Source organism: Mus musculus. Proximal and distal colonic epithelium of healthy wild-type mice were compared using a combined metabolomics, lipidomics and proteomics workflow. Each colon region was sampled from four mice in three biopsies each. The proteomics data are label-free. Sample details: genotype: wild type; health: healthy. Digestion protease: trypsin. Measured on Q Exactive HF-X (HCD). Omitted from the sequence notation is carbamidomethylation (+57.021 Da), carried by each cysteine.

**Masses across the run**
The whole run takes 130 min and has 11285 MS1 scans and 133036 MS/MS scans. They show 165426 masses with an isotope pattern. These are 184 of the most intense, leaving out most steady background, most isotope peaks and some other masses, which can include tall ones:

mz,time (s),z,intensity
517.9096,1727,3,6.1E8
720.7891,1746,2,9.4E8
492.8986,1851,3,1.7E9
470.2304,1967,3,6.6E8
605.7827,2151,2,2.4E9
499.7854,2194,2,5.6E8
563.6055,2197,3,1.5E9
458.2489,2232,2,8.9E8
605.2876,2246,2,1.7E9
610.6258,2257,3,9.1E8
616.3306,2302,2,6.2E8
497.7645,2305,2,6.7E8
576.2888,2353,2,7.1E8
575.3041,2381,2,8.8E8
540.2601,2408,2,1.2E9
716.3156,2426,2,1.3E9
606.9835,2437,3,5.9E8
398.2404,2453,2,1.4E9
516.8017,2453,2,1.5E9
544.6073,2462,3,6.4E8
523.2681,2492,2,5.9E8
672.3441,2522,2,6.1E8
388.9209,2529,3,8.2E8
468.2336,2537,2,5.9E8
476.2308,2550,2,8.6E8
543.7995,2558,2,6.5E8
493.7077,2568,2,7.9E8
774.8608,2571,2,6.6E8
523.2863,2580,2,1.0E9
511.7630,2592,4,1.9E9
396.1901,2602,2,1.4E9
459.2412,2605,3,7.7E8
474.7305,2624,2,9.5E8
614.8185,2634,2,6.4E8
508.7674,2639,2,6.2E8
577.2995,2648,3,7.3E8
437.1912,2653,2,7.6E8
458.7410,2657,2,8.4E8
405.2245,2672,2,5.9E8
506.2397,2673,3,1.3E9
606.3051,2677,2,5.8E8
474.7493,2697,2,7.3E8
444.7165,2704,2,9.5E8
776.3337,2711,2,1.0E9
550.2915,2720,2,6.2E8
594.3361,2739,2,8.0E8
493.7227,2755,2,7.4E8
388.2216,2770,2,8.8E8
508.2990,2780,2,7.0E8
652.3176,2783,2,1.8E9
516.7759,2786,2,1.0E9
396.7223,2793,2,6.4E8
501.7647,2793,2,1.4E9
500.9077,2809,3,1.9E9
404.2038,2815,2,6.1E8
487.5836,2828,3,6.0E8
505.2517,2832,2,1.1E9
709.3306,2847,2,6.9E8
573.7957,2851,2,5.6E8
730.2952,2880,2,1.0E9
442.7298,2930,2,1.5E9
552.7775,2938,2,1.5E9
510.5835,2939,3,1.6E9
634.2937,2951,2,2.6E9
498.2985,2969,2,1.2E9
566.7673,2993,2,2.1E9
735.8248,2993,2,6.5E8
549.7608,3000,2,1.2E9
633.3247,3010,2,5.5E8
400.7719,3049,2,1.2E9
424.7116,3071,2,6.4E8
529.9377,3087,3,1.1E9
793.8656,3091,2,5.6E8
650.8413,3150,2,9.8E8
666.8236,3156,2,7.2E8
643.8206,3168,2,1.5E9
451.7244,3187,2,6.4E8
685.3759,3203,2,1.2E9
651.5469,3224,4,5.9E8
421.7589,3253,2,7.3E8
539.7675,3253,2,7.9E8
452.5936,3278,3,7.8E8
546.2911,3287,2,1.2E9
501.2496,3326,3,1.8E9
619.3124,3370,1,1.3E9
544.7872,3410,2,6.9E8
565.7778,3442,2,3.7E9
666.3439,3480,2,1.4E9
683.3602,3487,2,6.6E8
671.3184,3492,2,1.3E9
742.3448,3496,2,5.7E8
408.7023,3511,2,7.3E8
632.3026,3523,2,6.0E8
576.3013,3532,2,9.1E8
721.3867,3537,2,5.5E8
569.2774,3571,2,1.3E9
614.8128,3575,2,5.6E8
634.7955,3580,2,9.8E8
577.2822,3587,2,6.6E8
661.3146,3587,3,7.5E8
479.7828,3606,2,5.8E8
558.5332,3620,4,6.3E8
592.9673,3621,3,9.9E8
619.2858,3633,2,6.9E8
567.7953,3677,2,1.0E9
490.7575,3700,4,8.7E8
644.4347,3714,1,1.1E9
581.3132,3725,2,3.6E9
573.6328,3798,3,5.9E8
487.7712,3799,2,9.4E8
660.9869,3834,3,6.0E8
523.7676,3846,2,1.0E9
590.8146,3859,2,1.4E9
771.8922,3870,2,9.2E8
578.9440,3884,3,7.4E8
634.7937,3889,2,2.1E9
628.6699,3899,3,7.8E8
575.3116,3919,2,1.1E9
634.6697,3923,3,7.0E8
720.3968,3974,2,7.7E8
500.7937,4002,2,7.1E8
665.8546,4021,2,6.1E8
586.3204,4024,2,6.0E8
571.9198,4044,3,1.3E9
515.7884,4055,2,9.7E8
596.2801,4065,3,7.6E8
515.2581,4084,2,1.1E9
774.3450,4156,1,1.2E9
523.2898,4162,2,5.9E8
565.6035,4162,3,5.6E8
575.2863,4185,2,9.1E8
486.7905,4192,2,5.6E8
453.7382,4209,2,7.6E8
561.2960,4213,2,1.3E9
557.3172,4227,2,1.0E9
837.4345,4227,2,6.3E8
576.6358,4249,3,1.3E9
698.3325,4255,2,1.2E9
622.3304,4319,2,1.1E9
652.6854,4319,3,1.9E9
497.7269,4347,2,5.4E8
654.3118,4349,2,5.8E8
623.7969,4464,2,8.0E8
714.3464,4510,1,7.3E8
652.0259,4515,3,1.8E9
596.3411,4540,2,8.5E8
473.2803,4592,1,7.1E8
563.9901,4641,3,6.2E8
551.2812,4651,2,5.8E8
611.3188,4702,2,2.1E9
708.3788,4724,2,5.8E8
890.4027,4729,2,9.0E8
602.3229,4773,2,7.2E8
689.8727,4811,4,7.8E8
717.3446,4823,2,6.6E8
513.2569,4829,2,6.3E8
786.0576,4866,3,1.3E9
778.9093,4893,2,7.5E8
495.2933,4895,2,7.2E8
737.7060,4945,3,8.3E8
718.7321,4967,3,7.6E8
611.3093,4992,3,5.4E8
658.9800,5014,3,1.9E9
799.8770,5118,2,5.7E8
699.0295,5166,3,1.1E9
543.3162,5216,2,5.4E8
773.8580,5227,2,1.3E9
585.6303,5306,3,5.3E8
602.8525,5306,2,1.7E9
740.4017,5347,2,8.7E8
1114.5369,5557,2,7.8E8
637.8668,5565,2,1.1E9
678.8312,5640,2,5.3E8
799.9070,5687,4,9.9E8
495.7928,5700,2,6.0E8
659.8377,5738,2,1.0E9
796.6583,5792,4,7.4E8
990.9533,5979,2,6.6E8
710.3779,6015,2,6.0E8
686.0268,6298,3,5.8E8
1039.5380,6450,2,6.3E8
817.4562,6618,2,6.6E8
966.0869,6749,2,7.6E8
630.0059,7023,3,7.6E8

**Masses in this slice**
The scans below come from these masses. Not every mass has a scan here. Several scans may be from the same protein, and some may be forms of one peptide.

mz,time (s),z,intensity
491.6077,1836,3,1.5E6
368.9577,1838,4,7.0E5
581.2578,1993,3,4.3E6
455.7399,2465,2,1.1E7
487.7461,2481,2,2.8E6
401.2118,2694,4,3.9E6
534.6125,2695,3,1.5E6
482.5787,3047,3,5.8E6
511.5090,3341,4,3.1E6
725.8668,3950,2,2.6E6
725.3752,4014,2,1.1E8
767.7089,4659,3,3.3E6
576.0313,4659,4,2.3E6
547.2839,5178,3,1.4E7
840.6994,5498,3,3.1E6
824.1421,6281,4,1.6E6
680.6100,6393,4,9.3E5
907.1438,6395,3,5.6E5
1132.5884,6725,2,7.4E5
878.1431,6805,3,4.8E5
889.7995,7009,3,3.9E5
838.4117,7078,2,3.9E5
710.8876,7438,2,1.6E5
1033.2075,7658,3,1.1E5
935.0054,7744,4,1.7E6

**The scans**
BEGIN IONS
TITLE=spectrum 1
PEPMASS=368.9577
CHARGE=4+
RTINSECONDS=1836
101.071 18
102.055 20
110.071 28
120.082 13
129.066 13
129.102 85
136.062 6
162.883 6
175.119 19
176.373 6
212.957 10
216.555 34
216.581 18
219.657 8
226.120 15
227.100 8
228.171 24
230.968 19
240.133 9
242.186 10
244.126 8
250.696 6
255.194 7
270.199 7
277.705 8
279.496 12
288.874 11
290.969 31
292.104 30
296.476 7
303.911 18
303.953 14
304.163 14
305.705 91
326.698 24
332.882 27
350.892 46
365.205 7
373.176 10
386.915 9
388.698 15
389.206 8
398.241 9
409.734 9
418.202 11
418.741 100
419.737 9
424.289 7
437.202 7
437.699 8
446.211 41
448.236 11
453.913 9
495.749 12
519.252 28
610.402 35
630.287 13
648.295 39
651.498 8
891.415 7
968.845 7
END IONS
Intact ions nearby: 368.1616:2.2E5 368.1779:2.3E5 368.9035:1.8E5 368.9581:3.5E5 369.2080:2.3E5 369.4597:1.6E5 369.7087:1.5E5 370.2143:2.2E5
Fragment ions: [(175.119, "y1"), (304.163, "y2"), (418.202, "y3"), (519.252, "y4"), (648.295, "y5"), (388.698, "y6²⁺"), (891.415, "y7"), (446.211, "y7²⁺"), (495.749, "y8²⁺"), (453.913, "y11³⁺"), (242.186, "b2"), (630.287, "y5-H2O"), (437.202, "y7-H2O²⁺"), (437.699, "y7-NH3²⁺"), (101.071, "imm. Q"), (102.055, "imm. E")]
Call: LKQLVDKETNER
Est. probability: 99%
Alternatives: nothing close
Protein: Desmoplakin (Dsp, E9Q557)

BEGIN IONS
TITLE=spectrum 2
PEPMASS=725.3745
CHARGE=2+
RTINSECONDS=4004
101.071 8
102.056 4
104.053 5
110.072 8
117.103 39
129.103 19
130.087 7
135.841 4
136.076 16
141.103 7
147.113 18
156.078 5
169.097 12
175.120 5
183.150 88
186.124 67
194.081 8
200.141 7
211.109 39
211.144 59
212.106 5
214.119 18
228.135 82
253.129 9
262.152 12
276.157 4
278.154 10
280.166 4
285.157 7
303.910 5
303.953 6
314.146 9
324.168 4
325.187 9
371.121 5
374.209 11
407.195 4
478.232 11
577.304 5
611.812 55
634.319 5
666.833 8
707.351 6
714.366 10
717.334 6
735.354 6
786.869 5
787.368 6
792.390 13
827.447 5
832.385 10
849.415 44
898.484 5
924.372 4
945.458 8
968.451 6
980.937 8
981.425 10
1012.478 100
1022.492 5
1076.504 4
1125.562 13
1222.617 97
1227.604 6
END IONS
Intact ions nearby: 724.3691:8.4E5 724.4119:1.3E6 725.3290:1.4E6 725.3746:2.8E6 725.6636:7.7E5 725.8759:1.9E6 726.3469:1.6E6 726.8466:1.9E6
Fragment ions: [(147.113, "y1"), (278.154, "y2"), (634.319, "y5"), (792.390, "y7"), (849.415, "y8"), (1012.478, "y9"), (1125.562, "y10"), (1222.617, "y11"), (611.812, "y11²⁺"), (228.135, "b2"), (325.187, "b3"), (129.103, "y1-H2O"), (130.087, "y1-NH3"), (374.209, "y3-NH3"), (832.385, "y8-NH3"), (666.833, "y12-H2O²⁺"), (211.109, "b2-NH3"), (200.141, "a2"), (183.150, "internal PI-CO"), (211.144, "internal PI"), (101.071, "imm. Q"), (102.056, "imm. E"), (104.053, "imm. M"), (136.076, "imm. Y")]
Call: VQPIYGGTNEIMK
Est. probability: 99%
Alternatives: nothing close
Protein: Long-chain specific acyl-CoA dehydrogenase, mitochondrial (Acadl, P51174)

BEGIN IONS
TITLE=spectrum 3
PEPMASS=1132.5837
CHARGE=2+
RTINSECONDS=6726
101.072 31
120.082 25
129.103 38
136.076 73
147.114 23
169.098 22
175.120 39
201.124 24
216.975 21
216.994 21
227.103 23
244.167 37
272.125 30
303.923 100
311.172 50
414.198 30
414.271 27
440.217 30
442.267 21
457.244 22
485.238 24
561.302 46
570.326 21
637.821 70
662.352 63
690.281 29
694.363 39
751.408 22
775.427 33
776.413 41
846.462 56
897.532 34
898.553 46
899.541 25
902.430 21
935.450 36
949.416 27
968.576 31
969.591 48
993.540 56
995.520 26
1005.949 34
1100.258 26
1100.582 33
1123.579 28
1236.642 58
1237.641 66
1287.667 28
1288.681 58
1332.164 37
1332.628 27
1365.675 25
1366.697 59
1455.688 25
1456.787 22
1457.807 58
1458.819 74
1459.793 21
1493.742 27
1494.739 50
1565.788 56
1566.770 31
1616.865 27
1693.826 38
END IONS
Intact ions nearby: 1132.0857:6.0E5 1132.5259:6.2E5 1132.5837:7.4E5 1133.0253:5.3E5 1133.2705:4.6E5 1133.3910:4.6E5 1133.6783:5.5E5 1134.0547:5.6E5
Fragment ions: [(175.120, "y1"), (561.302, "y5"), (662.352, "y6"), (775.427, "y7"), (846.462, "y8"), (993.540, "y9"), (1236.642, "y11"), (1365.675, "y12"), (1494.739, "y13"), (1565.788, "y14"), (1693.826, "y15"), (442.267, "b5"), (570.326, "b6"), (902.430, "y16-H2O²⁺"), (311.172, "b4-H2O"), (751.408, "b8-H2O"), (101.072, "a2"), (414.271, "a5"), (1123.579, "parent-NH3²⁺"), (457.244, "internal SLQQ"), (120.082, "imm. F"), (1237.641, "y11 M+1")]
Call: AGLSLQQAQ[+0.9840]EGWFALTGSELR isolated at M+1
Est. probability: 65%
Alternatives: AGLSLQQAQEGWFALTGSELR isolated at M+2 20%
Protein: Arf-GAP with Rho-GAP domain, ANK repeat and PH domain-containing protein 1 (Arap1, Q4LDD4)

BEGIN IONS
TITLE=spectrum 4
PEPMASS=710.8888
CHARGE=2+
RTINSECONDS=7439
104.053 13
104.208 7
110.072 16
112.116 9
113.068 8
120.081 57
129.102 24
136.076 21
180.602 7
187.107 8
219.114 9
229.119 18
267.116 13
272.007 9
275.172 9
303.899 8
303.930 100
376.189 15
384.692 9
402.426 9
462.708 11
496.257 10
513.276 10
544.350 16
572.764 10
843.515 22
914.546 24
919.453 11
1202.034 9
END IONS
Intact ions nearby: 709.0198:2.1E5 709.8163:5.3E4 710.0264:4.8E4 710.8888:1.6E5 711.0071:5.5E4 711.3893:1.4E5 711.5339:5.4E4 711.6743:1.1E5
Fragment ions: [(275.172, "y2"), (544.350, "y5"), (843.515, "y7"), (914.546, "y8"), (229.119, "b2"), (376.189, "b3"), (129.102, "y1-H2O"), (104.053, "imm. M"), (120.081, "imm. F")]
Call: LDFMAWLGVIQK
Est. probability: 99%
Alternatives: nothing close
Protein: Arf-GAP with Rho-GAP domain, ANK repeat and PH domain-containing protein 1 (Arap1, Q4LDD4)

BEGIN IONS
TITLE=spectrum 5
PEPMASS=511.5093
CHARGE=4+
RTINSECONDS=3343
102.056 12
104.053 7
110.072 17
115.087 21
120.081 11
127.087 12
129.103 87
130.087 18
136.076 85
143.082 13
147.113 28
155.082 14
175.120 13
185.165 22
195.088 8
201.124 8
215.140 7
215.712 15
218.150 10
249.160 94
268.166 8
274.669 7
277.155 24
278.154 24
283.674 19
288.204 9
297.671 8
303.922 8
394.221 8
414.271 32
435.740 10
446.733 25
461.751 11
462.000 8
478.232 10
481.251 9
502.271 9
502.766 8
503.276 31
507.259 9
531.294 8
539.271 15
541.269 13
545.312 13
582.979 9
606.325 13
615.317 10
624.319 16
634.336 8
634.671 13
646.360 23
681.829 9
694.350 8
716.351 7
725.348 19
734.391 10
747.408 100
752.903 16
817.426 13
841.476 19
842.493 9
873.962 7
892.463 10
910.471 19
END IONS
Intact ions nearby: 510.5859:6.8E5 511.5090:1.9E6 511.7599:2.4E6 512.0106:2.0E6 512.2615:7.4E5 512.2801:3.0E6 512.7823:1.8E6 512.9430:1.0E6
Fragment ions: [(147.113, "y1"), (278.154, "y2"), (478.232, "y4"), (606.325, "y5"), (734.391, "y6"), (539.271, "y9²⁺"), (624.319, "y11²⁺"), (681.829, "y12²⁺"), (725.348, "y13²⁺"), (394.221, "b4"), (481.251, "b5"), (297.671, "b6²⁺"), (541.269, "b11²⁺"), (129.103, "y1-H2O"), (130.087, "y1-NH3"), (615.317, "y11-H2O²⁺"), (716.351, "y13-H2O²⁺"), (120.081, "b3-H2O²⁺"), (507.259, "parent-NH3⁴⁺"), (102.056, "imm. E"), (104.053, "imm. M"), (110.072, "imm. H")]
Call: AKGHSLSDGLDEVQKAEMK
Est. probability: 99%
Alternatives: nothing close
Protein: Metaxin-2 (Mtx2, O88441)
Another precursor seems to contribute: LYTTMPVAK, 2+, precursor 512.28. Ions: y2 218.150, b2 277.155, y4 414.271, y5 545.312, y6 646.360, y7 747.408, y8 910.471

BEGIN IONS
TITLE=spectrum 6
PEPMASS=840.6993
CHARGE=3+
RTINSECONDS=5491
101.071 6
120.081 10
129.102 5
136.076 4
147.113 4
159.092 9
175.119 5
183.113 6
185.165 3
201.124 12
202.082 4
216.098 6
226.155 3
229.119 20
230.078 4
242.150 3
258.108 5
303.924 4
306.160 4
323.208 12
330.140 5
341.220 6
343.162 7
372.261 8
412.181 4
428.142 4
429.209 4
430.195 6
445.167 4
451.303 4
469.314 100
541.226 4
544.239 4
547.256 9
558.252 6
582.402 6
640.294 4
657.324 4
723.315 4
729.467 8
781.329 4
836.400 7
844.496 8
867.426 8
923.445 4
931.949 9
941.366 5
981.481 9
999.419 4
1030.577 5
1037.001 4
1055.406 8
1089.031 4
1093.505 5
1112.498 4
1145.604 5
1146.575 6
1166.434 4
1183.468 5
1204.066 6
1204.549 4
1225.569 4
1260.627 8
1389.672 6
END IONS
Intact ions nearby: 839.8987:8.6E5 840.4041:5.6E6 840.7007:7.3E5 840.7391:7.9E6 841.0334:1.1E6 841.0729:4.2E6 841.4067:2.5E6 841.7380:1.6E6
Fragment ions: [(175.119, "y1"), (306.160, "y2"), (781.329, "y6"), (941.366, "y7"), (1055.406, "y8"), (1183.468, "y9"), (723.315, "b6"), (836.400, "b7"), (1093.505, "b9"), (547.256, "b9²⁺"), (1166.434, "y9-NH3"), (101.071, "imm. Q")]
Call: HQNQNTIQEMLQNCSDCLMR
Est. probability: 90%
Alternatives: nothing close
Protein: Desmoplakin (Dsp, E9Q557)

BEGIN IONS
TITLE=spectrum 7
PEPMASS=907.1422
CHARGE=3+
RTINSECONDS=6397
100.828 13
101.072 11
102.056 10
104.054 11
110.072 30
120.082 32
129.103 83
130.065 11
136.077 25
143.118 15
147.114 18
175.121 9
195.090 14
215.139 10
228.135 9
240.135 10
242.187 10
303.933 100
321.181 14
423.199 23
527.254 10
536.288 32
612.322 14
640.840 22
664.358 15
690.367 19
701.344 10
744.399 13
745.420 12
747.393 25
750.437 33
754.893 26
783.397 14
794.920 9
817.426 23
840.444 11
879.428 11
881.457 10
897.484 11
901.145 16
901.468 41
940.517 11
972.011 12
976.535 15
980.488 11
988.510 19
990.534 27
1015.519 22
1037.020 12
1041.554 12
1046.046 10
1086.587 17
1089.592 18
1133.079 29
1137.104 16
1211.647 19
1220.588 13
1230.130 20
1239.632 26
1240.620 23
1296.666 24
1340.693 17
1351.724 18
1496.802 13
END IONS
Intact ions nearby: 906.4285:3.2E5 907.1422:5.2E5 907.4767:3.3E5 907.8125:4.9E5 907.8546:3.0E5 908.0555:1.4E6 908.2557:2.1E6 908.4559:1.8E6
Fragment ions: [(147.114, "y1"), (321.181, "y3"), (664.358, "y6"), (940.517, "y8"), (1041.554, "y9"), (1211.647, "y11"), (1340.693, "y12"), (1496.802, "y14"), (817.426, "y15²⁺"), (881.457, "y16²⁺"), (988.510, "y18²⁺"), (1046.046, "y19²⁺"), (1133.079, "y21²⁺"), (1239.632, "y23²⁺"), (242.187, "b2"), (744.399, "b7"), (1086.587, "b10"), (612.322, "b11²⁺"), (640.840, "b12²⁺"), (690.367, "b13²⁺"), (754.893, "b14²⁺"), (783.397, "b15²⁺"), (972.011, "b18²⁺"), (129.103, "y1-H2O"), (1037.020, "y19-H2O²⁺"), (901.145, "parent-H2O³⁺"), (901.468, "parent-NH3³⁺"), (195.090, "internal HG"), (215.139, "internal TI"), (228.135, "internal LN"), (423.199, "internal HGVE"), (101.072, "imm. Q"), (102.056, "imm. E"), (110.072, "imm. H"), (136.077, "imm. Y")]
Call: KLNVSSDTIQHGVEGLTYLLTESSK
Est. probability: 99%
Alternatives: nothing close
Protein: COMM domain-containing protein 2 (Commd2, Q8BXC6)

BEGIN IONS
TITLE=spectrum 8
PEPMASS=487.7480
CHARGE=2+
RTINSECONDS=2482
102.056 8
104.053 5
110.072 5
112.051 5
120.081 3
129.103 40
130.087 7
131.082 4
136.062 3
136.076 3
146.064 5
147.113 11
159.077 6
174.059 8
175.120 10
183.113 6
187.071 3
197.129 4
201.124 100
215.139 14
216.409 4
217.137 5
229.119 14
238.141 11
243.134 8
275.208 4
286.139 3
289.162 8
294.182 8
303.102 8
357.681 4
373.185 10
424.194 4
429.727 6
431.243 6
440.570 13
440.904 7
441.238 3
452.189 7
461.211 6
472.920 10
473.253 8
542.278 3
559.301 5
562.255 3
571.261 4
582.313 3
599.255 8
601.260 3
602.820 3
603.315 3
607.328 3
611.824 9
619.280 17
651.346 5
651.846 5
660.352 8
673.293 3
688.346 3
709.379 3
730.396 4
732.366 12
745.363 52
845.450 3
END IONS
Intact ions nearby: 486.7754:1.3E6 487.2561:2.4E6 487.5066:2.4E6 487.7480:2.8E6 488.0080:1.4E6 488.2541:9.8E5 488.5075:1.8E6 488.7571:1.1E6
Fragment ions: [(175.120, "y1"), (289.162, "y2"), (461.211, "y4"), (562.255, "y5"), (619.280, "y6"), (732.366, "y7"), (845.450, "y8"), (243.134, "b2"), (357.681, "y7-H2O²⁺"), (102.056, "a1"), (215.139, "a2")]
Call: ELLGTGDNR
Est. probability: 99%
Alternatives: nothing close
Protein: Proenkephalin-A (Penk, P22005)

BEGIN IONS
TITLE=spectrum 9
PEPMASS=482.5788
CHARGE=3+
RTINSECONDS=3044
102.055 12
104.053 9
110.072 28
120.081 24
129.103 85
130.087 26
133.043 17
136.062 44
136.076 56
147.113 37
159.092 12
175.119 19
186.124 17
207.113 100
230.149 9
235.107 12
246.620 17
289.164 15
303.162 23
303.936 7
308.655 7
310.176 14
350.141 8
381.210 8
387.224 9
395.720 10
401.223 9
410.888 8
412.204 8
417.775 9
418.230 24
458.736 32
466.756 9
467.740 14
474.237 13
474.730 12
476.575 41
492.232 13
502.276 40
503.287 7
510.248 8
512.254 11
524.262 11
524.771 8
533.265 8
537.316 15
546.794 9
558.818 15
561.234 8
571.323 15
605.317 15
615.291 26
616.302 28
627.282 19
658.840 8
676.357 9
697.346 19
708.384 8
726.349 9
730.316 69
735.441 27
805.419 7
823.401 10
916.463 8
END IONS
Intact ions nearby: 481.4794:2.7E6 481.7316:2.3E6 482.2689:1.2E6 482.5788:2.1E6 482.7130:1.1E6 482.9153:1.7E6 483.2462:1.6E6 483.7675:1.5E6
Fragment ions: [(147.113, "y1"), (310.176, "y2"), (381.210, "y3"), (512.254, "y4"), (627.282, "y5"), (726.349, "y6"), (823.401, "y7"), (412.204, "y7²⁺"), (546.794, "y9²⁺"), (658.840, "y11²⁺"), (510.248, "b4"), (467.740, "b8²⁺"), (533.265, "b9²⁺"), (129.103, "y1-H2O"), (130.087, "y1-NH3"), (492.232, "b4-H2O"), (246.620, "b4-H2O²⁺"), (605.317, "b5-H2O"), (303.162, "b5-H2O²⁺"), (401.223, "b7-H2O²⁺"), (916.463, "b8-H2O"), (458.736, "b8-H2O²⁺"), (524.262, "b9-H2O²⁺"), (102.055, "a1"), (476.575, "parent-H2O³⁺"), (104.053, "imm. M"), (110.072, "imm. H"), (136.076, "imm. Y")]
Call: ESHRLPVDMAYK
Est. probability: 99%
Alternatives: nothing close
Protein: Desmoplakin (Dsp, E9Q557)

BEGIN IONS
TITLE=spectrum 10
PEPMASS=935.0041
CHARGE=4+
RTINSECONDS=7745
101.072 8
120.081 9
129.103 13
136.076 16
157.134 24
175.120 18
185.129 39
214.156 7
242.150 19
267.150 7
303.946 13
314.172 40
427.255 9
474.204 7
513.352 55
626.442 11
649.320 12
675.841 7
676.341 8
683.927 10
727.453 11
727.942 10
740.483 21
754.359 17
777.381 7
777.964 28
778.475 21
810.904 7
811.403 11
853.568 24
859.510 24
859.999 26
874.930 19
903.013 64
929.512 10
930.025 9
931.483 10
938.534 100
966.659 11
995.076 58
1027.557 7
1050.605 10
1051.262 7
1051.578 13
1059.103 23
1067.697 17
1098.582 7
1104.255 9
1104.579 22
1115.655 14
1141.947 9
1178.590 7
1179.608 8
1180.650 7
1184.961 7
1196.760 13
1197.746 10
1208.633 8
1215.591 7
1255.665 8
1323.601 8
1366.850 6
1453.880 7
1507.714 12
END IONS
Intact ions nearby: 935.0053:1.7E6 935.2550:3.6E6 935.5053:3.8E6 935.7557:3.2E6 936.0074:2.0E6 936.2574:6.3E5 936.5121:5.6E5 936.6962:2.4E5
Fragment ions: [(175.120, "y1"), (513.352, "y4"), (626.442, "y5"), (740.483, "y6"), (853.568, "y7"), (966.659, "y8"), (1067.697, "y9"), (1366.850, "y12"), (683.927, "y12²⁺"), (1453.880, "y13"), (727.453, "y13²⁺"), (777.964, "y14²⁺"), (859.510, "y15²⁺"), (903.013, "y16²⁺"), (938.534, "y17²⁺"), (995.076, "y18²⁺"), (1059.103, "y19²⁺"), (1115.655, "y20²⁺"), (1104.255, "y29³⁺"), (1141.947, "y30³⁺"), (1184.961, "y31³⁺"), (1208.633, "y32³⁺"), (185.129, "b2"), (314.172, "b3"), (427.255, "b4"), (1215.591, "b11"), (1507.714, "b13"), (754.359, "b13²⁺"), (810.904, "b14²⁺"), (874.930, "b15²⁺"), (931.483, "b16²⁺"), (930.025, "y17-NH3²⁺"), (1050.605, "y19-NH3²⁺"), (157.134, "a2"), (214.156, "internal LQ-CO"), (242.150, "internal LQ"), (474.204, "internal AELC"), (101.072, "imm. Q"), (136.076, "imm. Y"), (811.403, "b14²⁺ M+1")]
Call: IAELCANSIKDYELQLASYTSGLETLLNIPIKR
Est. probability: 99%
Alternatives: nothing close
Protein: Desmoplakin (Dsp, E9Q557)

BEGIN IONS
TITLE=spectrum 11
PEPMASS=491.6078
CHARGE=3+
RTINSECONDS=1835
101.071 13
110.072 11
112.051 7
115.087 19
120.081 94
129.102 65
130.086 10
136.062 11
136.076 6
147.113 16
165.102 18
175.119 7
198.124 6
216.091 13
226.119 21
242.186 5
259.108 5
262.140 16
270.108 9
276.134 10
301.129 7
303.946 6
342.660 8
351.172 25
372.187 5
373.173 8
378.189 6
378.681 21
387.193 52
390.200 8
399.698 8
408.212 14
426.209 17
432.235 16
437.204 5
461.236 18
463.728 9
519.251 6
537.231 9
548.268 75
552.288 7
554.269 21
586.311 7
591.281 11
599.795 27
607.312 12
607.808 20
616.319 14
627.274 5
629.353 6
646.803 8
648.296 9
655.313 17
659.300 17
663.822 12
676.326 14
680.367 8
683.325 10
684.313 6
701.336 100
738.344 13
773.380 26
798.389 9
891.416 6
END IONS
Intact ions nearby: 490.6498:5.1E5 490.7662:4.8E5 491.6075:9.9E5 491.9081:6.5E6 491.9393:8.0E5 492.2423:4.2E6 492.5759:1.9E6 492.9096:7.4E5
The same neutral mass as scan 1, in a different charge state and at about the same time. Shared peaks include scan 1's b2, y1, y4, y5 and y7.
Fragment ions: [(175.119, "y1"), (519.251, "y4"), (648.296, "y5"), (891.416, "y7"), (552.288, "y9²⁺"), (616.319, "y10²⁺"), (680.367, "y11²⁺"), (242.186, "b2"), (437.204, "y7-H2O²⁺"), (607.312, "y10-H2O²⁺"), (607.808, "y10-NH3²⁺"), (101.071, "imm. Q")]
Call: LKQLVDKETNER
Est. probability: 90%
Alternatives: nothing close
Protein: Desmoplakin (Dsp, E9Q557)

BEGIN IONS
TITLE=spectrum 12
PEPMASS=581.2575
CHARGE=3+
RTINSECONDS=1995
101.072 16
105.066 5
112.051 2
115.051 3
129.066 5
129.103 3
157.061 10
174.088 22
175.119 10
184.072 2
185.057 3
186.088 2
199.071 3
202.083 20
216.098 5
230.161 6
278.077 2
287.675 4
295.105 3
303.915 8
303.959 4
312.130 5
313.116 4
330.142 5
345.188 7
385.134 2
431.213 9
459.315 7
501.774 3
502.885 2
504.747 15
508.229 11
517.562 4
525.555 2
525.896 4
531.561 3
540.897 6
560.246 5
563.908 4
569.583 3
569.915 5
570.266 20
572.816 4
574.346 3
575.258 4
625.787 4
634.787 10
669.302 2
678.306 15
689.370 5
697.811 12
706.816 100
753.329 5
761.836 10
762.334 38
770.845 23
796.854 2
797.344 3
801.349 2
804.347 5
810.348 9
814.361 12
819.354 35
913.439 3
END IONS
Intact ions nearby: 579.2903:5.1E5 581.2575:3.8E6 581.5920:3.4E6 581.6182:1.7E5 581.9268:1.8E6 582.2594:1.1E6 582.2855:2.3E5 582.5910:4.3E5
Fragment ions: [(175.119, "y1"), (459.315, "y3"), (230.161, "y3²⁺"), (574.346, "y4"), (287.675, "y4²⁺"), (689.370, "y5"), (345.188, "y5²⁺"), (431.213, "y7²⁺"), (504.747, "y8²⁺"), (570.266, "y9²⁺"), (634.787, "y10²⁺"), (678.306, "y11²⁺"), (706.816, "y12²⁺"), (770.845, "y13²⁺"), (814.361, "y14²⁺"), (202.083, "b2"), (330.142, "b3"), (625.787, "y10-H2O²⁺"), (669.302, "y11-H2O²⁺"), (697.811, "y12-H2O²⁺"), (761.836, "y13-H2O²⁺"), (762.334, "y13-NH3²⁺"), (184.072, "b2-H2O"), (185.057, "b2-NH3"), (312.130, "b3-H2O"), (313.116, "b3-NH3"), (174.088, "a2"), (575.258, "parent-H2O³⁺"), (186.088, "internal QG"), (216.098, "internal SQ"), (101.072, "imm. Q")]
Call: NSQGSEMFGDDDKRR
Est. probability: 99%
Alternatives: nothing close
Protein: Desmoplakin (Dsp, E9Q557)

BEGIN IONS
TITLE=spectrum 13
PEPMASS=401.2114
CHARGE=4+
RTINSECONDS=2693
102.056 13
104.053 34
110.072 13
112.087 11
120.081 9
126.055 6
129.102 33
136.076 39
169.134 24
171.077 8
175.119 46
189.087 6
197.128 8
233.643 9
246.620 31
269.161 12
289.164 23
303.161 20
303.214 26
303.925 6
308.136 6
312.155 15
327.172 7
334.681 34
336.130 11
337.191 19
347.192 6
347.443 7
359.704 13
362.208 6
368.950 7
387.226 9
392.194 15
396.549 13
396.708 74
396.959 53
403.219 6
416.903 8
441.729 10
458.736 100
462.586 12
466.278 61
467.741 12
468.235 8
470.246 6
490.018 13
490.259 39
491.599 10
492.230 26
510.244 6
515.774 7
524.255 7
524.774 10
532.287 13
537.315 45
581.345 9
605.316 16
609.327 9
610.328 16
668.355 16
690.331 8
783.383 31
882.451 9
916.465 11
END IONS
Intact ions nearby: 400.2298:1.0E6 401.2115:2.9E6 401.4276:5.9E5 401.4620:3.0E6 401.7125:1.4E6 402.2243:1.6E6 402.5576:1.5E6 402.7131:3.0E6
Relative to scan 9, the neutral mass is about 156.10 Da heavier. Recurring here: scan 9's b4 and b8²⁺. Moved by the same mass: that scan's y1 to 303.214 (y2 here), y2 to 466.278 (y3 here), y3 to 537.315 (y4 here), y4 to 668.355 (y5 here), y5 to 783.383 (y6 here).
Fragment ions: [(175.119, "y1"), (303.214, "y2"), (466.278, "y3"), (233.643, "y3²⁺"), (537.315, "y4"), (269.161, "y4²⁺"), (668.355, "y5"), (334.681, "y5²⁺"), (783.383, "y6"), (392.194, "y6²⁺"), (882.451, "y7"), (441.729, "y7²⁺"), (490.259, "y8²⁺"), (327.172, "y8³⁺"), (416.903, "y10³⁺"), (462.586, "y11³⁺"), (347.192, "y11⁴⁺"), (491.599, "y12³⁺"), (368.950, "y12⁴⁺"), (510.244, "b4"), (467.741, "b8²⁺"), (336.130, "b3-H2O"), (492.230, "b4-H2O"), (246.620, "b4-H2O²⁺"), (605.316, "b5-H2O"), (303.161, "b5-H2O²⁺"), (916.465, "b8-H2O"), (458.736, "b8-H2O²⁺"), (524.255, "b9-H2O²⁺"), (102.056, "a1"), (189.087, "a2"), (396.708, "parent-H2O⁴⁺"), (169.134, "internal PV-CO"), (197.128, "internal PV"), (312.155, "internal PVD"), (104.053, "imm. M"), (110.072, "imm. H"), (112.087, "imm. R-NH3"), (136.076, "imm. Y"), (347.443, "y11⁴⁺ M+1"), (396.959, "parent-H2O⁴⁺ M+1")]
Call: ESHRLPVDMAYKR
Est. probability: 99%
Alternatives: nothing close
Protein: Desmoplakin (Dsp, E9Q557)

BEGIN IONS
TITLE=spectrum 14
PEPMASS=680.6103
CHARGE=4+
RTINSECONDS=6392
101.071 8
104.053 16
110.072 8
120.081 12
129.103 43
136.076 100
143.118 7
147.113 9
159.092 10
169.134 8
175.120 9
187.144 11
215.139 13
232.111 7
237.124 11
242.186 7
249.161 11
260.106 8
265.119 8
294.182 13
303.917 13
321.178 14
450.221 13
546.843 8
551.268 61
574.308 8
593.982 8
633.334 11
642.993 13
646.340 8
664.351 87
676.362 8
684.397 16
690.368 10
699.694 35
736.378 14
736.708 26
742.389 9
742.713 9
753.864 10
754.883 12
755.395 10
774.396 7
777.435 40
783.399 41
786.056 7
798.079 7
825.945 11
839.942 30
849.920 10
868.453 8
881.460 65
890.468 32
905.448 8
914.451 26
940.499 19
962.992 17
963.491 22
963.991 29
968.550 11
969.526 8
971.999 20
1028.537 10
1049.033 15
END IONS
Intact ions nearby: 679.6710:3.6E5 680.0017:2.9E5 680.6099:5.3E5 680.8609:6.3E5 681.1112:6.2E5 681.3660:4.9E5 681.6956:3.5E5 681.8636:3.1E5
Same neutral mass as scan 7, in a different charge state and at about the same time. Shared peaks include that scan's b14²⁺, b15²⁺, b18²⁺, y1, y3, y6, y8 and y16²⁺.
Fragment ions: [(147.113, "y1"), (321.178, "y3"), (450.221, "y4"), (551.268, "y5"), (664.351, "y6"), (777.435, "y7"), (940.499, "y8"), (881.460, "y16²⁺"), (242.186, "b2"), (690.368, "b13²⁺"), (754.883, "b14²⁺"), (783.399, "b15²⁺"), (839.942, "b16²⁺"), (890.468, "b17²⁺"), (593.982, "b17³⁺"), (971.999, "b18²⁺"), (1028.537, "b19²⁺"), (129.103, "y1-H2O"), (646.340, "y6-H2O"), (774.396, "b15-H2O²⁺"), (962.992, "b18-H2O²⁺"), (963.491, "b18-NH3²⁺"), (187.144, "internal TI-CO"), (215.139, "internal TI"), (237.124, "internal TY-CO"), (265.119, "internal TY"), (101.071, "imm. Q"), (110.072, "imm. H"), (136.076, "imm. Y"), (963.991, "b18-NH3²⁺ M+1")]
Call: KLNVSSDTIQHGVEGLTYLLTESSK
Est. probability: 99%
Alternatives: nothing close
Protein: COMM domain-containing protein 2 (Commd2, Q8BXC6)

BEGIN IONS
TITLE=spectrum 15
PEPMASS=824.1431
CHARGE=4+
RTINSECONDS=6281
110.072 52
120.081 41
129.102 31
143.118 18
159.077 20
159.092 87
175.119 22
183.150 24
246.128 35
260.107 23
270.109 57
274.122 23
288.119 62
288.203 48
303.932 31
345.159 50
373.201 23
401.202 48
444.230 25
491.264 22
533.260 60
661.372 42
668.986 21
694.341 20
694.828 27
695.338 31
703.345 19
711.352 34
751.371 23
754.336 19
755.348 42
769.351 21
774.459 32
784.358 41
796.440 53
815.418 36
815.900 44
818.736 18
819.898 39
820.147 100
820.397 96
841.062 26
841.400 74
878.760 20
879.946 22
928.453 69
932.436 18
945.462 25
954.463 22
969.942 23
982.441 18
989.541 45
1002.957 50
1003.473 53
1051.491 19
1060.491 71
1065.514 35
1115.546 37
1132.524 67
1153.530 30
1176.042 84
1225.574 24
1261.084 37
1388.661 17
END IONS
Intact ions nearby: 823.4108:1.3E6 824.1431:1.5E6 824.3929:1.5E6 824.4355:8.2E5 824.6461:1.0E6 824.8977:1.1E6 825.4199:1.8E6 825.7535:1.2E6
Fragment ions: [(175.119, "y1"), (754.336, "y6"), (982.441, "y8"), (969.942, "y16²⁺"), (1132.524, "y19²⁺"), (755.348, "y19³⁺"), (1176.042, "y20²⁺"), (784.358, "y20³⁺"), (1225.574, "y21²⁺"), (1261.084, "y22²⁺"), (841.062, "y22³⁺"), (878.760, "y23³⁺"), (159.077, "b2"), (288.119, "b3"), (401.202, "b4"), (1388.661, "y24-H2O²⁺"), (270.109, "b3-H2O"), (819.898, "parent-NH3⁴⁺"), (345.159, "internal CLA"), (444.230, "internal VCLA"), (110.072, "imm. H"), (120.081, "imm. F"), (820.147, "parent-NH3⁴⁺ M+1"), (820.397, "parent-NH3⁴⁺ M+2"), (841.400, "y22³⁺ M+1")]
Call: ASEIVCLAVSPLDTHGFEHTFEVYTEGER
Est. probability: 90%
Alternatives: nothing close
Protein: Arf-GAP with Rho-GAP domain, ANK repeat and PH domain-containing protein 1 (Arap1, Q4LDD4)

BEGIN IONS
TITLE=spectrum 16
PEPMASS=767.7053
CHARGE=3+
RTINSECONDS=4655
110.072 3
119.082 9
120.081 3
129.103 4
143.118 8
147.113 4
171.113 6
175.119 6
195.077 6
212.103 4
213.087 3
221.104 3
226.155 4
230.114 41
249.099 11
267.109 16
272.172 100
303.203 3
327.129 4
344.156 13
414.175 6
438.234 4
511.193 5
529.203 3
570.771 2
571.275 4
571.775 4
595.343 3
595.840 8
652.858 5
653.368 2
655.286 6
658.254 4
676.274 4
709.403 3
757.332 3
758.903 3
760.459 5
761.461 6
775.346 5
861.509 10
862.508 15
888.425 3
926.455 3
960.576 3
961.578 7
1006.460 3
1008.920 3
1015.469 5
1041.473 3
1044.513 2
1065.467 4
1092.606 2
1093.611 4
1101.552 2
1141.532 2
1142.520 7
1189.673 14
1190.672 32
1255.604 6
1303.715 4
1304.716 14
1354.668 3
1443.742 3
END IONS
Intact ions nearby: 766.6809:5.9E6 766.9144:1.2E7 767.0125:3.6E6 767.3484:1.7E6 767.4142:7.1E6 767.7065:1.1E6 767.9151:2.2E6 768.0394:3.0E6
Fragment ions: [(175.119, "y1"), (272.172, "y2"), (709.403, "y6"), (926.455, "y8"), (267.109, "b2"), (414.175, "b3"), (529.203, "b4"), (676.274, "b5"), (775.346, "b6"), (888.425, "b7"), (1015.469, "b18²⁺"), (249.099, "b2-H2O"), (511.193, "b4-H2O"), (658.254, "b5-H2O"), (757.332, "b6-H2O"), (1006.460, "b18-H2O²⁺"), (438.234, "internal PKPD"), (110.072, "imm. H"), (120.081, "imm. F")]
Call: EHFDFVLTSEAVGCPKPDPR
Est. probability: 99%
Alternatives: nothing close
Protein: Haloacid dehalogenase-like hydrolase domain-containing protein 3 (Hdhd3, Q9CYW4)
Another precursor seems to contribute: TQNPMVTGTSVLGVK, 2+, precursor 766.41. Ions: y1 147.113, b2 230.114, y3 303.203, b3 344.156, y8 760.459, y9 861.509, y10 960.576

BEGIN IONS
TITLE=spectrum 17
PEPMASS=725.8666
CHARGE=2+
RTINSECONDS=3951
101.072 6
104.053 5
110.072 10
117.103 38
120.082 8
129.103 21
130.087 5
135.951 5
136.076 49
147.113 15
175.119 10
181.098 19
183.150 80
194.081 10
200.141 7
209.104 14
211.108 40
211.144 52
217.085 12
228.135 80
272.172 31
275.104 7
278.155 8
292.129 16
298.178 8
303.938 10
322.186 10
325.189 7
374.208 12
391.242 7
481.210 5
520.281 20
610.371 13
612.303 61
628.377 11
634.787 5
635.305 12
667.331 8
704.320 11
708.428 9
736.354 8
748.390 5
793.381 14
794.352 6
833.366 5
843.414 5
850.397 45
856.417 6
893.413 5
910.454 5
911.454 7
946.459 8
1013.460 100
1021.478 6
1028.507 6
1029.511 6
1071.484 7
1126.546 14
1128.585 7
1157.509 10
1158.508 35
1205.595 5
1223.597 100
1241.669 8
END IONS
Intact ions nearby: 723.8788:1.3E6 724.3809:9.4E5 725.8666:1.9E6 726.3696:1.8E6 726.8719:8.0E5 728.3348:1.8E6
Against scan 2, the neutral mass is about 0.98 Da heavier. The peaks in common include that scan's b2, b3, y1 and y2. Shifted by that mass: scan 2's y5 to 635.305, y7 to 793.381, y8 to 850.397, y9 to 1013.460, y10 to 1126.546.
Fragment ions: [(147.113, "y1"), (278.155, "y2"), (391.242, "y3"), (520.281, "y4"), (635.305, "y5"), (736.354, "y6"), (793.381, "y7"), (850.397, "y8"), (1013.460, "y9"), (1126.546, "y10"), (1223.597, "y11"), (612.303, "y11²⁺"), (228.135, "b2"), (325.189, "b3"), (129.103, "y1-H2O"), (130.087, "y1-NH3"), (374.208, "y3-NH3"), (833.366, "y8-NH3"), (1205.595, "y11-H2O"), (667.331, "y12-H2O²⁺"), (211.108, "b2-NH3"), (200.141, "a2"), (183.150, "internal PI-CO"), (211.144, "internal PI"), (101.072, "imm. Q"), (104.053, "imm. M"), (136.076, "imm. Y")]
Call: VQPIYGGTN[+0.9840]EIMK
Est. probability: 99%
Alternatives: nothing close
Protein: Long-chain specific acyl-CoA dehydrogenase, mitochondrial (Acadl, P51174)

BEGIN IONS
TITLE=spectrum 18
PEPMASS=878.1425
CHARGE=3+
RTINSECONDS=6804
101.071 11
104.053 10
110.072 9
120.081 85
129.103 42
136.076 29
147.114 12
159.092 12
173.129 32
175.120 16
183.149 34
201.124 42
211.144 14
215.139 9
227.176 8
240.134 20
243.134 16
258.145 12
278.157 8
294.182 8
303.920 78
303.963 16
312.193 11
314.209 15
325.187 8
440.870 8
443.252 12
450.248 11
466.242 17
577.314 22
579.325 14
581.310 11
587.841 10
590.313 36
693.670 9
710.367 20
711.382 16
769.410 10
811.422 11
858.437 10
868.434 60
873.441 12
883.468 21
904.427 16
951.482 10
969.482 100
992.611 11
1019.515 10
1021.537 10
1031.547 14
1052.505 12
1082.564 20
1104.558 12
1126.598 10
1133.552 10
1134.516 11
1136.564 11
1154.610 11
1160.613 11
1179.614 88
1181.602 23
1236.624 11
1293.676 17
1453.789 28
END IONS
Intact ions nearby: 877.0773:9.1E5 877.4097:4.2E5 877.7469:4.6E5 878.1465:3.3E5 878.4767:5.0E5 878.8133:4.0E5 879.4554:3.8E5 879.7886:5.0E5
Fragment ions: [(175.120, "y1"), (466.242, "y4"), (579.325, "y5"), (710.367, "y6"), (811.422, "y7"), (868.434, "y8"), (969.482, "y9"), (1082.564, "y10"), (1179.614, "y11"), (590.313, "y11²⁺"), (1293.676, "y12"), (1031.547, "y20²⁺"), (201.124, "b2"), (314.209, "b3"), (443.252, "b4"), (1453.789, "b14"), (951.482, "y9-H2O"), (581.310, "y11-H2O²⁺"), (587.841, "b12-H2O²⁺"), (173.129, "a2"), (183.149, "internal PI-CO"), (211.144, "internal PI"), (215.139, "internal IT"), (227.176, "internal LI"), (240.134, "internal EK-H2O"), (243.134, "internal IE"), (258.145, "internal EK"), (294.182, "internal PIT-H2O"), (312.193, "internal PIT"), (325.187, "internal NPI"), (104.053, "imm. M"), (120.081, "imm. F")]
Call: SLIEKPPILGGSFNPITGTMLSGFR
Est. probability: 99%
Alternatives: nothing close
Protein: Mediator of RNA polymerase II transcription subunit 19 (Med19, Q8C1S0)

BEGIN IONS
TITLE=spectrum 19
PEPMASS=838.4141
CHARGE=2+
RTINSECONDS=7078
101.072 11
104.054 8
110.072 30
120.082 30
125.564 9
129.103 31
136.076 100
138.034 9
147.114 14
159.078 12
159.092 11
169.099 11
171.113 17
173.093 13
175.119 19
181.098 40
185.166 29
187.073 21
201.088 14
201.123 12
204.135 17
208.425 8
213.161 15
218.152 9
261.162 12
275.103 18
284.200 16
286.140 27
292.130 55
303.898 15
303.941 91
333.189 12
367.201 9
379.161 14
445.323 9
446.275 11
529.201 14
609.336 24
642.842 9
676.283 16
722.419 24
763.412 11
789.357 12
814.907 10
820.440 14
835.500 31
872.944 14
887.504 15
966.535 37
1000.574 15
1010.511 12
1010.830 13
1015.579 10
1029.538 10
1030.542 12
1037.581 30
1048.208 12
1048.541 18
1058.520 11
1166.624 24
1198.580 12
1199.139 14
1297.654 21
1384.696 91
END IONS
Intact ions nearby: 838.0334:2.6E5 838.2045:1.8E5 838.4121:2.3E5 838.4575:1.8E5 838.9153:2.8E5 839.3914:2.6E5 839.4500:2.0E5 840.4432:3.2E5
Fragment ions: [(175.119, "y1"), (333.189, "y3"), (446.275, "y4"), (609.336, "y5"), (722.419, "y6"), (835.500, "y7"), (966.535, "y8"), (1037.581, "y9"), (1166.624, "y10"), (1297.654, "y11"), (1384.696, "y12"), (292.130, "b2"), (379.161, "b3"), (275.103, "b2-NH3"), (101.072, "imm. Q"), (104.054, "imm. M"), (136.076, "imm. Y")]
Call: YQSMEAMLLYLASR
Est. probability: 99%
Alternatives: nothing close
Protein: Arf-GAP with Rho-GAP domain, ANK repeat and PH domain-containing protein 1 (Arap1, Q4LDD4)

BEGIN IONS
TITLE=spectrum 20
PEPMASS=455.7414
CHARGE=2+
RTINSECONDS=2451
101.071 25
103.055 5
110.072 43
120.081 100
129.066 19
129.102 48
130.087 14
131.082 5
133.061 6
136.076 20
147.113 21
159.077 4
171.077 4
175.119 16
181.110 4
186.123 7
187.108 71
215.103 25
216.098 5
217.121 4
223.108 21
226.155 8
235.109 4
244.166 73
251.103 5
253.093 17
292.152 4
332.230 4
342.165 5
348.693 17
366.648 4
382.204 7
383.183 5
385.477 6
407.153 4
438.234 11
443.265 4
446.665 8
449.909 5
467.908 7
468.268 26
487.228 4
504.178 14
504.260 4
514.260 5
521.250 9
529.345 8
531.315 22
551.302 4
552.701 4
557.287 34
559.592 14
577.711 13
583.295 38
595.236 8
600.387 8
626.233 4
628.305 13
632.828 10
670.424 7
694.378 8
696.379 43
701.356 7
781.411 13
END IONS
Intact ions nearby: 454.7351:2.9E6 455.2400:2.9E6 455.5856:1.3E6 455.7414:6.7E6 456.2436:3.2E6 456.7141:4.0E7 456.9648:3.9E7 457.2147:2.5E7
Fragment ions: [(175.119, "y1"), (468.268, "y4"), (583.295, "y5"), (292.152, "y5²⁺"), (696.379, "y6"), (348.693, "y6²⁺"), (215.103, "b2"), (187.108, "a2"), (110.072, "imm. H")]
Call: DVLDGHVR
Est. probability: 95%
Alternatives: nothing close
Protein: Desmoplakin (Dsp, E9Q557)

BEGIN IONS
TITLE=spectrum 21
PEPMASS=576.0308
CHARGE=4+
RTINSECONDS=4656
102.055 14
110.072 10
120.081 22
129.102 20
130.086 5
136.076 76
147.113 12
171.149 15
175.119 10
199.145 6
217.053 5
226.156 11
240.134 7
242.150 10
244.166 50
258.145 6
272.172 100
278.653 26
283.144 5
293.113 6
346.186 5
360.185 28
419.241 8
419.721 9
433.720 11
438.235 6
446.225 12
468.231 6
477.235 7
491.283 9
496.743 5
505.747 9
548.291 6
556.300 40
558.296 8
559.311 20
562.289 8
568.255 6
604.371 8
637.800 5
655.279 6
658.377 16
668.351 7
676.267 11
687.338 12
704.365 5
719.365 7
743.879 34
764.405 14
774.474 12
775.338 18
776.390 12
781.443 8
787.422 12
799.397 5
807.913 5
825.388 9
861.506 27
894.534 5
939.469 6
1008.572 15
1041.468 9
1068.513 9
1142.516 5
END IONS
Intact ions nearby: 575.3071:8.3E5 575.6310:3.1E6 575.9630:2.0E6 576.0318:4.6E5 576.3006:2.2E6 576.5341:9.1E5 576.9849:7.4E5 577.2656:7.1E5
Same neutral mass as scan 16, in a different charge state and at about the same time. Recurring here: scan 16's b5, b6, y1 and y2.
Fragment ions: [(175.119, "y1"), (272.172, "y2"), (676.267, "b5"), (775.338, "b6"), (102.055, "a1"), (438.235, "internal PKPD"), (110.072, "imm. H"), (120.081, "imm. F")]
Call: EHFDFVLTSEAVGCPKPDPR
Est. probability: 50%
Alternatives: nothing close
Protein: Haloacid dehalogenase-like hydrolase domain-containing protein 3 (Hdhd3, Q9CYW4), if the peptide is right
Another precursor seems to contribute: RYVHYFSGLLSGSIK, 3+, precursor 576.32. Ions: y1 147.113, b3 419.241, y5 491.283, b4 556.300, y6 604.371, b5 719.365, y8 774.474, y9 861.506, y10 1008.572

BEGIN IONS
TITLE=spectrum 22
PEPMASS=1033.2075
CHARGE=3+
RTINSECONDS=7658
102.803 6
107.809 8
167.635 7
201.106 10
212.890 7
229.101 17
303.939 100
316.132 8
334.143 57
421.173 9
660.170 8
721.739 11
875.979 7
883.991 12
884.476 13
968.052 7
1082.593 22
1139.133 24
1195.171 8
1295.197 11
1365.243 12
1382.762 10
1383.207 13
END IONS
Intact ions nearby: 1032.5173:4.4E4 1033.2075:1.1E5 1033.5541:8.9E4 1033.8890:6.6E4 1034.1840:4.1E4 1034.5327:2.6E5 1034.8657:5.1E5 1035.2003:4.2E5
Fragment ions: [(334.143, "y3"), (421.173, "y4"), (883.991, "b16²⁺"), (968.052, "b18²⁺"), (1195.171, "b22²⁺"), (1295.197, "b24²⁺"), (316.132, "y3-H2O")]
Call: DSVPKEHILPSLSHLLPALDLLEASSPMS isolated at M+1
Est. probability: 60%
Alternatives: nothing close
Protein: Haloacid dehalogenase-like hydrolase domain-containing protein 3 (Hdhd3, Q9CYW4), if the peptide is right

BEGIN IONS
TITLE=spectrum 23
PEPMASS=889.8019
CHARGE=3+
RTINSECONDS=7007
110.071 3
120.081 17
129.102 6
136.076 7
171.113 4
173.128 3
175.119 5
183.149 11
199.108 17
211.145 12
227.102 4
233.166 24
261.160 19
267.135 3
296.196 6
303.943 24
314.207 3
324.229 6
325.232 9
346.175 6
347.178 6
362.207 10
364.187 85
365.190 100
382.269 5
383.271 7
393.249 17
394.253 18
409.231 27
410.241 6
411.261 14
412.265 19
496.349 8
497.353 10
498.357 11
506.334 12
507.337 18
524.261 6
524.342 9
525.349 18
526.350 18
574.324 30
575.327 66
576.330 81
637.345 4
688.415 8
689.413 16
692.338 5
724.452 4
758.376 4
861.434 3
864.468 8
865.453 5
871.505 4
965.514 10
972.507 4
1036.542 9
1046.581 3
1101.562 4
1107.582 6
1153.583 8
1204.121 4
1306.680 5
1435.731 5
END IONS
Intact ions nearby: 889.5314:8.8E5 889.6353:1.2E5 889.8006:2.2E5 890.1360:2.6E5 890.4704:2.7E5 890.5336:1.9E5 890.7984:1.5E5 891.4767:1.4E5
Fragment ions: [(175.119, "y1"), (409.231, "y3"), (524.261, "y4"), (637.345, "y5"), (864.468, "y8"), (965.514, "y9"), (1036.542, "y10"), (1107.582, "y11"), (1306.680, "y13"), (1435.731, "y14"), (1153.583, "y22²⁺"), (1204.121, "y23²⁺"), (261.160, "b2"), (362.207, "b3"), (758.376, "b7-H2O"), (1101.562, "b10-H2O"), (233.166, "a2"), (110.071, "imm. H"), (120.081, "imm. F")]
Call: FITPESTVMLLEAQAATGGIIDPHR
Est. probability: 99%
Alternatives: nothing close
Protein: Desmoplakin (Dsp, E9Q557)

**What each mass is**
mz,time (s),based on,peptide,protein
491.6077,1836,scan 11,LKQLVDKETNER,Dsp
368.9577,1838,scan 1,LKQLVDKETNER,Dsp
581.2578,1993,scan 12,NSQGSEMFGDDDKRR,Dsp
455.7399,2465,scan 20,DVLDGHVR,Dsp
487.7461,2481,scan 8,ELLGTGDNR,Penk
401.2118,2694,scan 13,ESHRLPVDMAYKR,Dsp
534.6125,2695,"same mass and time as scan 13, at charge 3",ESHRLPVDMAYKR,Dsp
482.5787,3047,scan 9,ESHRLPVDMAYK,Dsp
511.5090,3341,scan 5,AKGHSLSDGLDEVQKAEMK,Mtx2
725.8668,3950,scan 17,VQPIYGGTN[+0.9840]EIMK,Acadl
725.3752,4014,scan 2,VQPIYGGTNEIMK,Acadl
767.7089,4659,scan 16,EHFDFVLTSEAVGCPKPDPR,Hdhd3
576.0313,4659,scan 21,EHFDFVLTSEAVGCPKPDPR (uncertain),"Hdhd3, if the peptide is right"
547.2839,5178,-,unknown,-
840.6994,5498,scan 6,HQNQNTIQEMLQNCSDCLMR,Dsp
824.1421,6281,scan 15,ASEIVCLAVSPLDTHGFEHTFEVYTEGER,Arap1
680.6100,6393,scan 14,KLNVSSDTIQHGVEGLTYLLTESSK,Commd2
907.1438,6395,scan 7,KLNVSSDTIQHGVEGLTYLLTESSK,Commd2
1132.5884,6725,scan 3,AGLSLQQAQ[+0.9840]EGWFALTGSELR isolated at M+1 (uncertain),Arap1
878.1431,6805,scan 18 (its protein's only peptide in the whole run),SLIEKPPILGGSFNPITGTMLSGFR,Med19 (rests on one peptide)
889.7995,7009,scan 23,FITPESTVMLLEAQAATGGIIDPHR,Dsp
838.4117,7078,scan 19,YQSMEAMLLYLASR,Arap1
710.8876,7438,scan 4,LDFMAWLGVIQK,Arap1
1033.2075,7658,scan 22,DSVPKEHILPSLSHLLPALDLLEASSPMS isolated at M+1 (uncertain),"Hdhd3, if the peptide is right"
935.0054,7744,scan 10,IAELCANSIKDYELQLASYTSGLETLLNIPIKR,Dsp

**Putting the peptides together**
- Scans 1, 6, 9, 10, 11, 12, 13, 20 and 23: 8 peptides of Desmoplakin (Dsp, E9Q557). These scans cover residues 77-96, 605-619, 962-994, 1498-1509, 1650-1657, 2051-2075 and 2394-2406 of its 2883 residues.
- Scans 3, 4, 15 and 19: 4 peptides of Arf-GAP with Rho-GAP domain, ANK repeat and PH domain-containing protein 1 (Arap1, Q4LDD4). These scans cover residues 800-828, 874-894, 942-953 and 1261-1274 of its 1452 residues.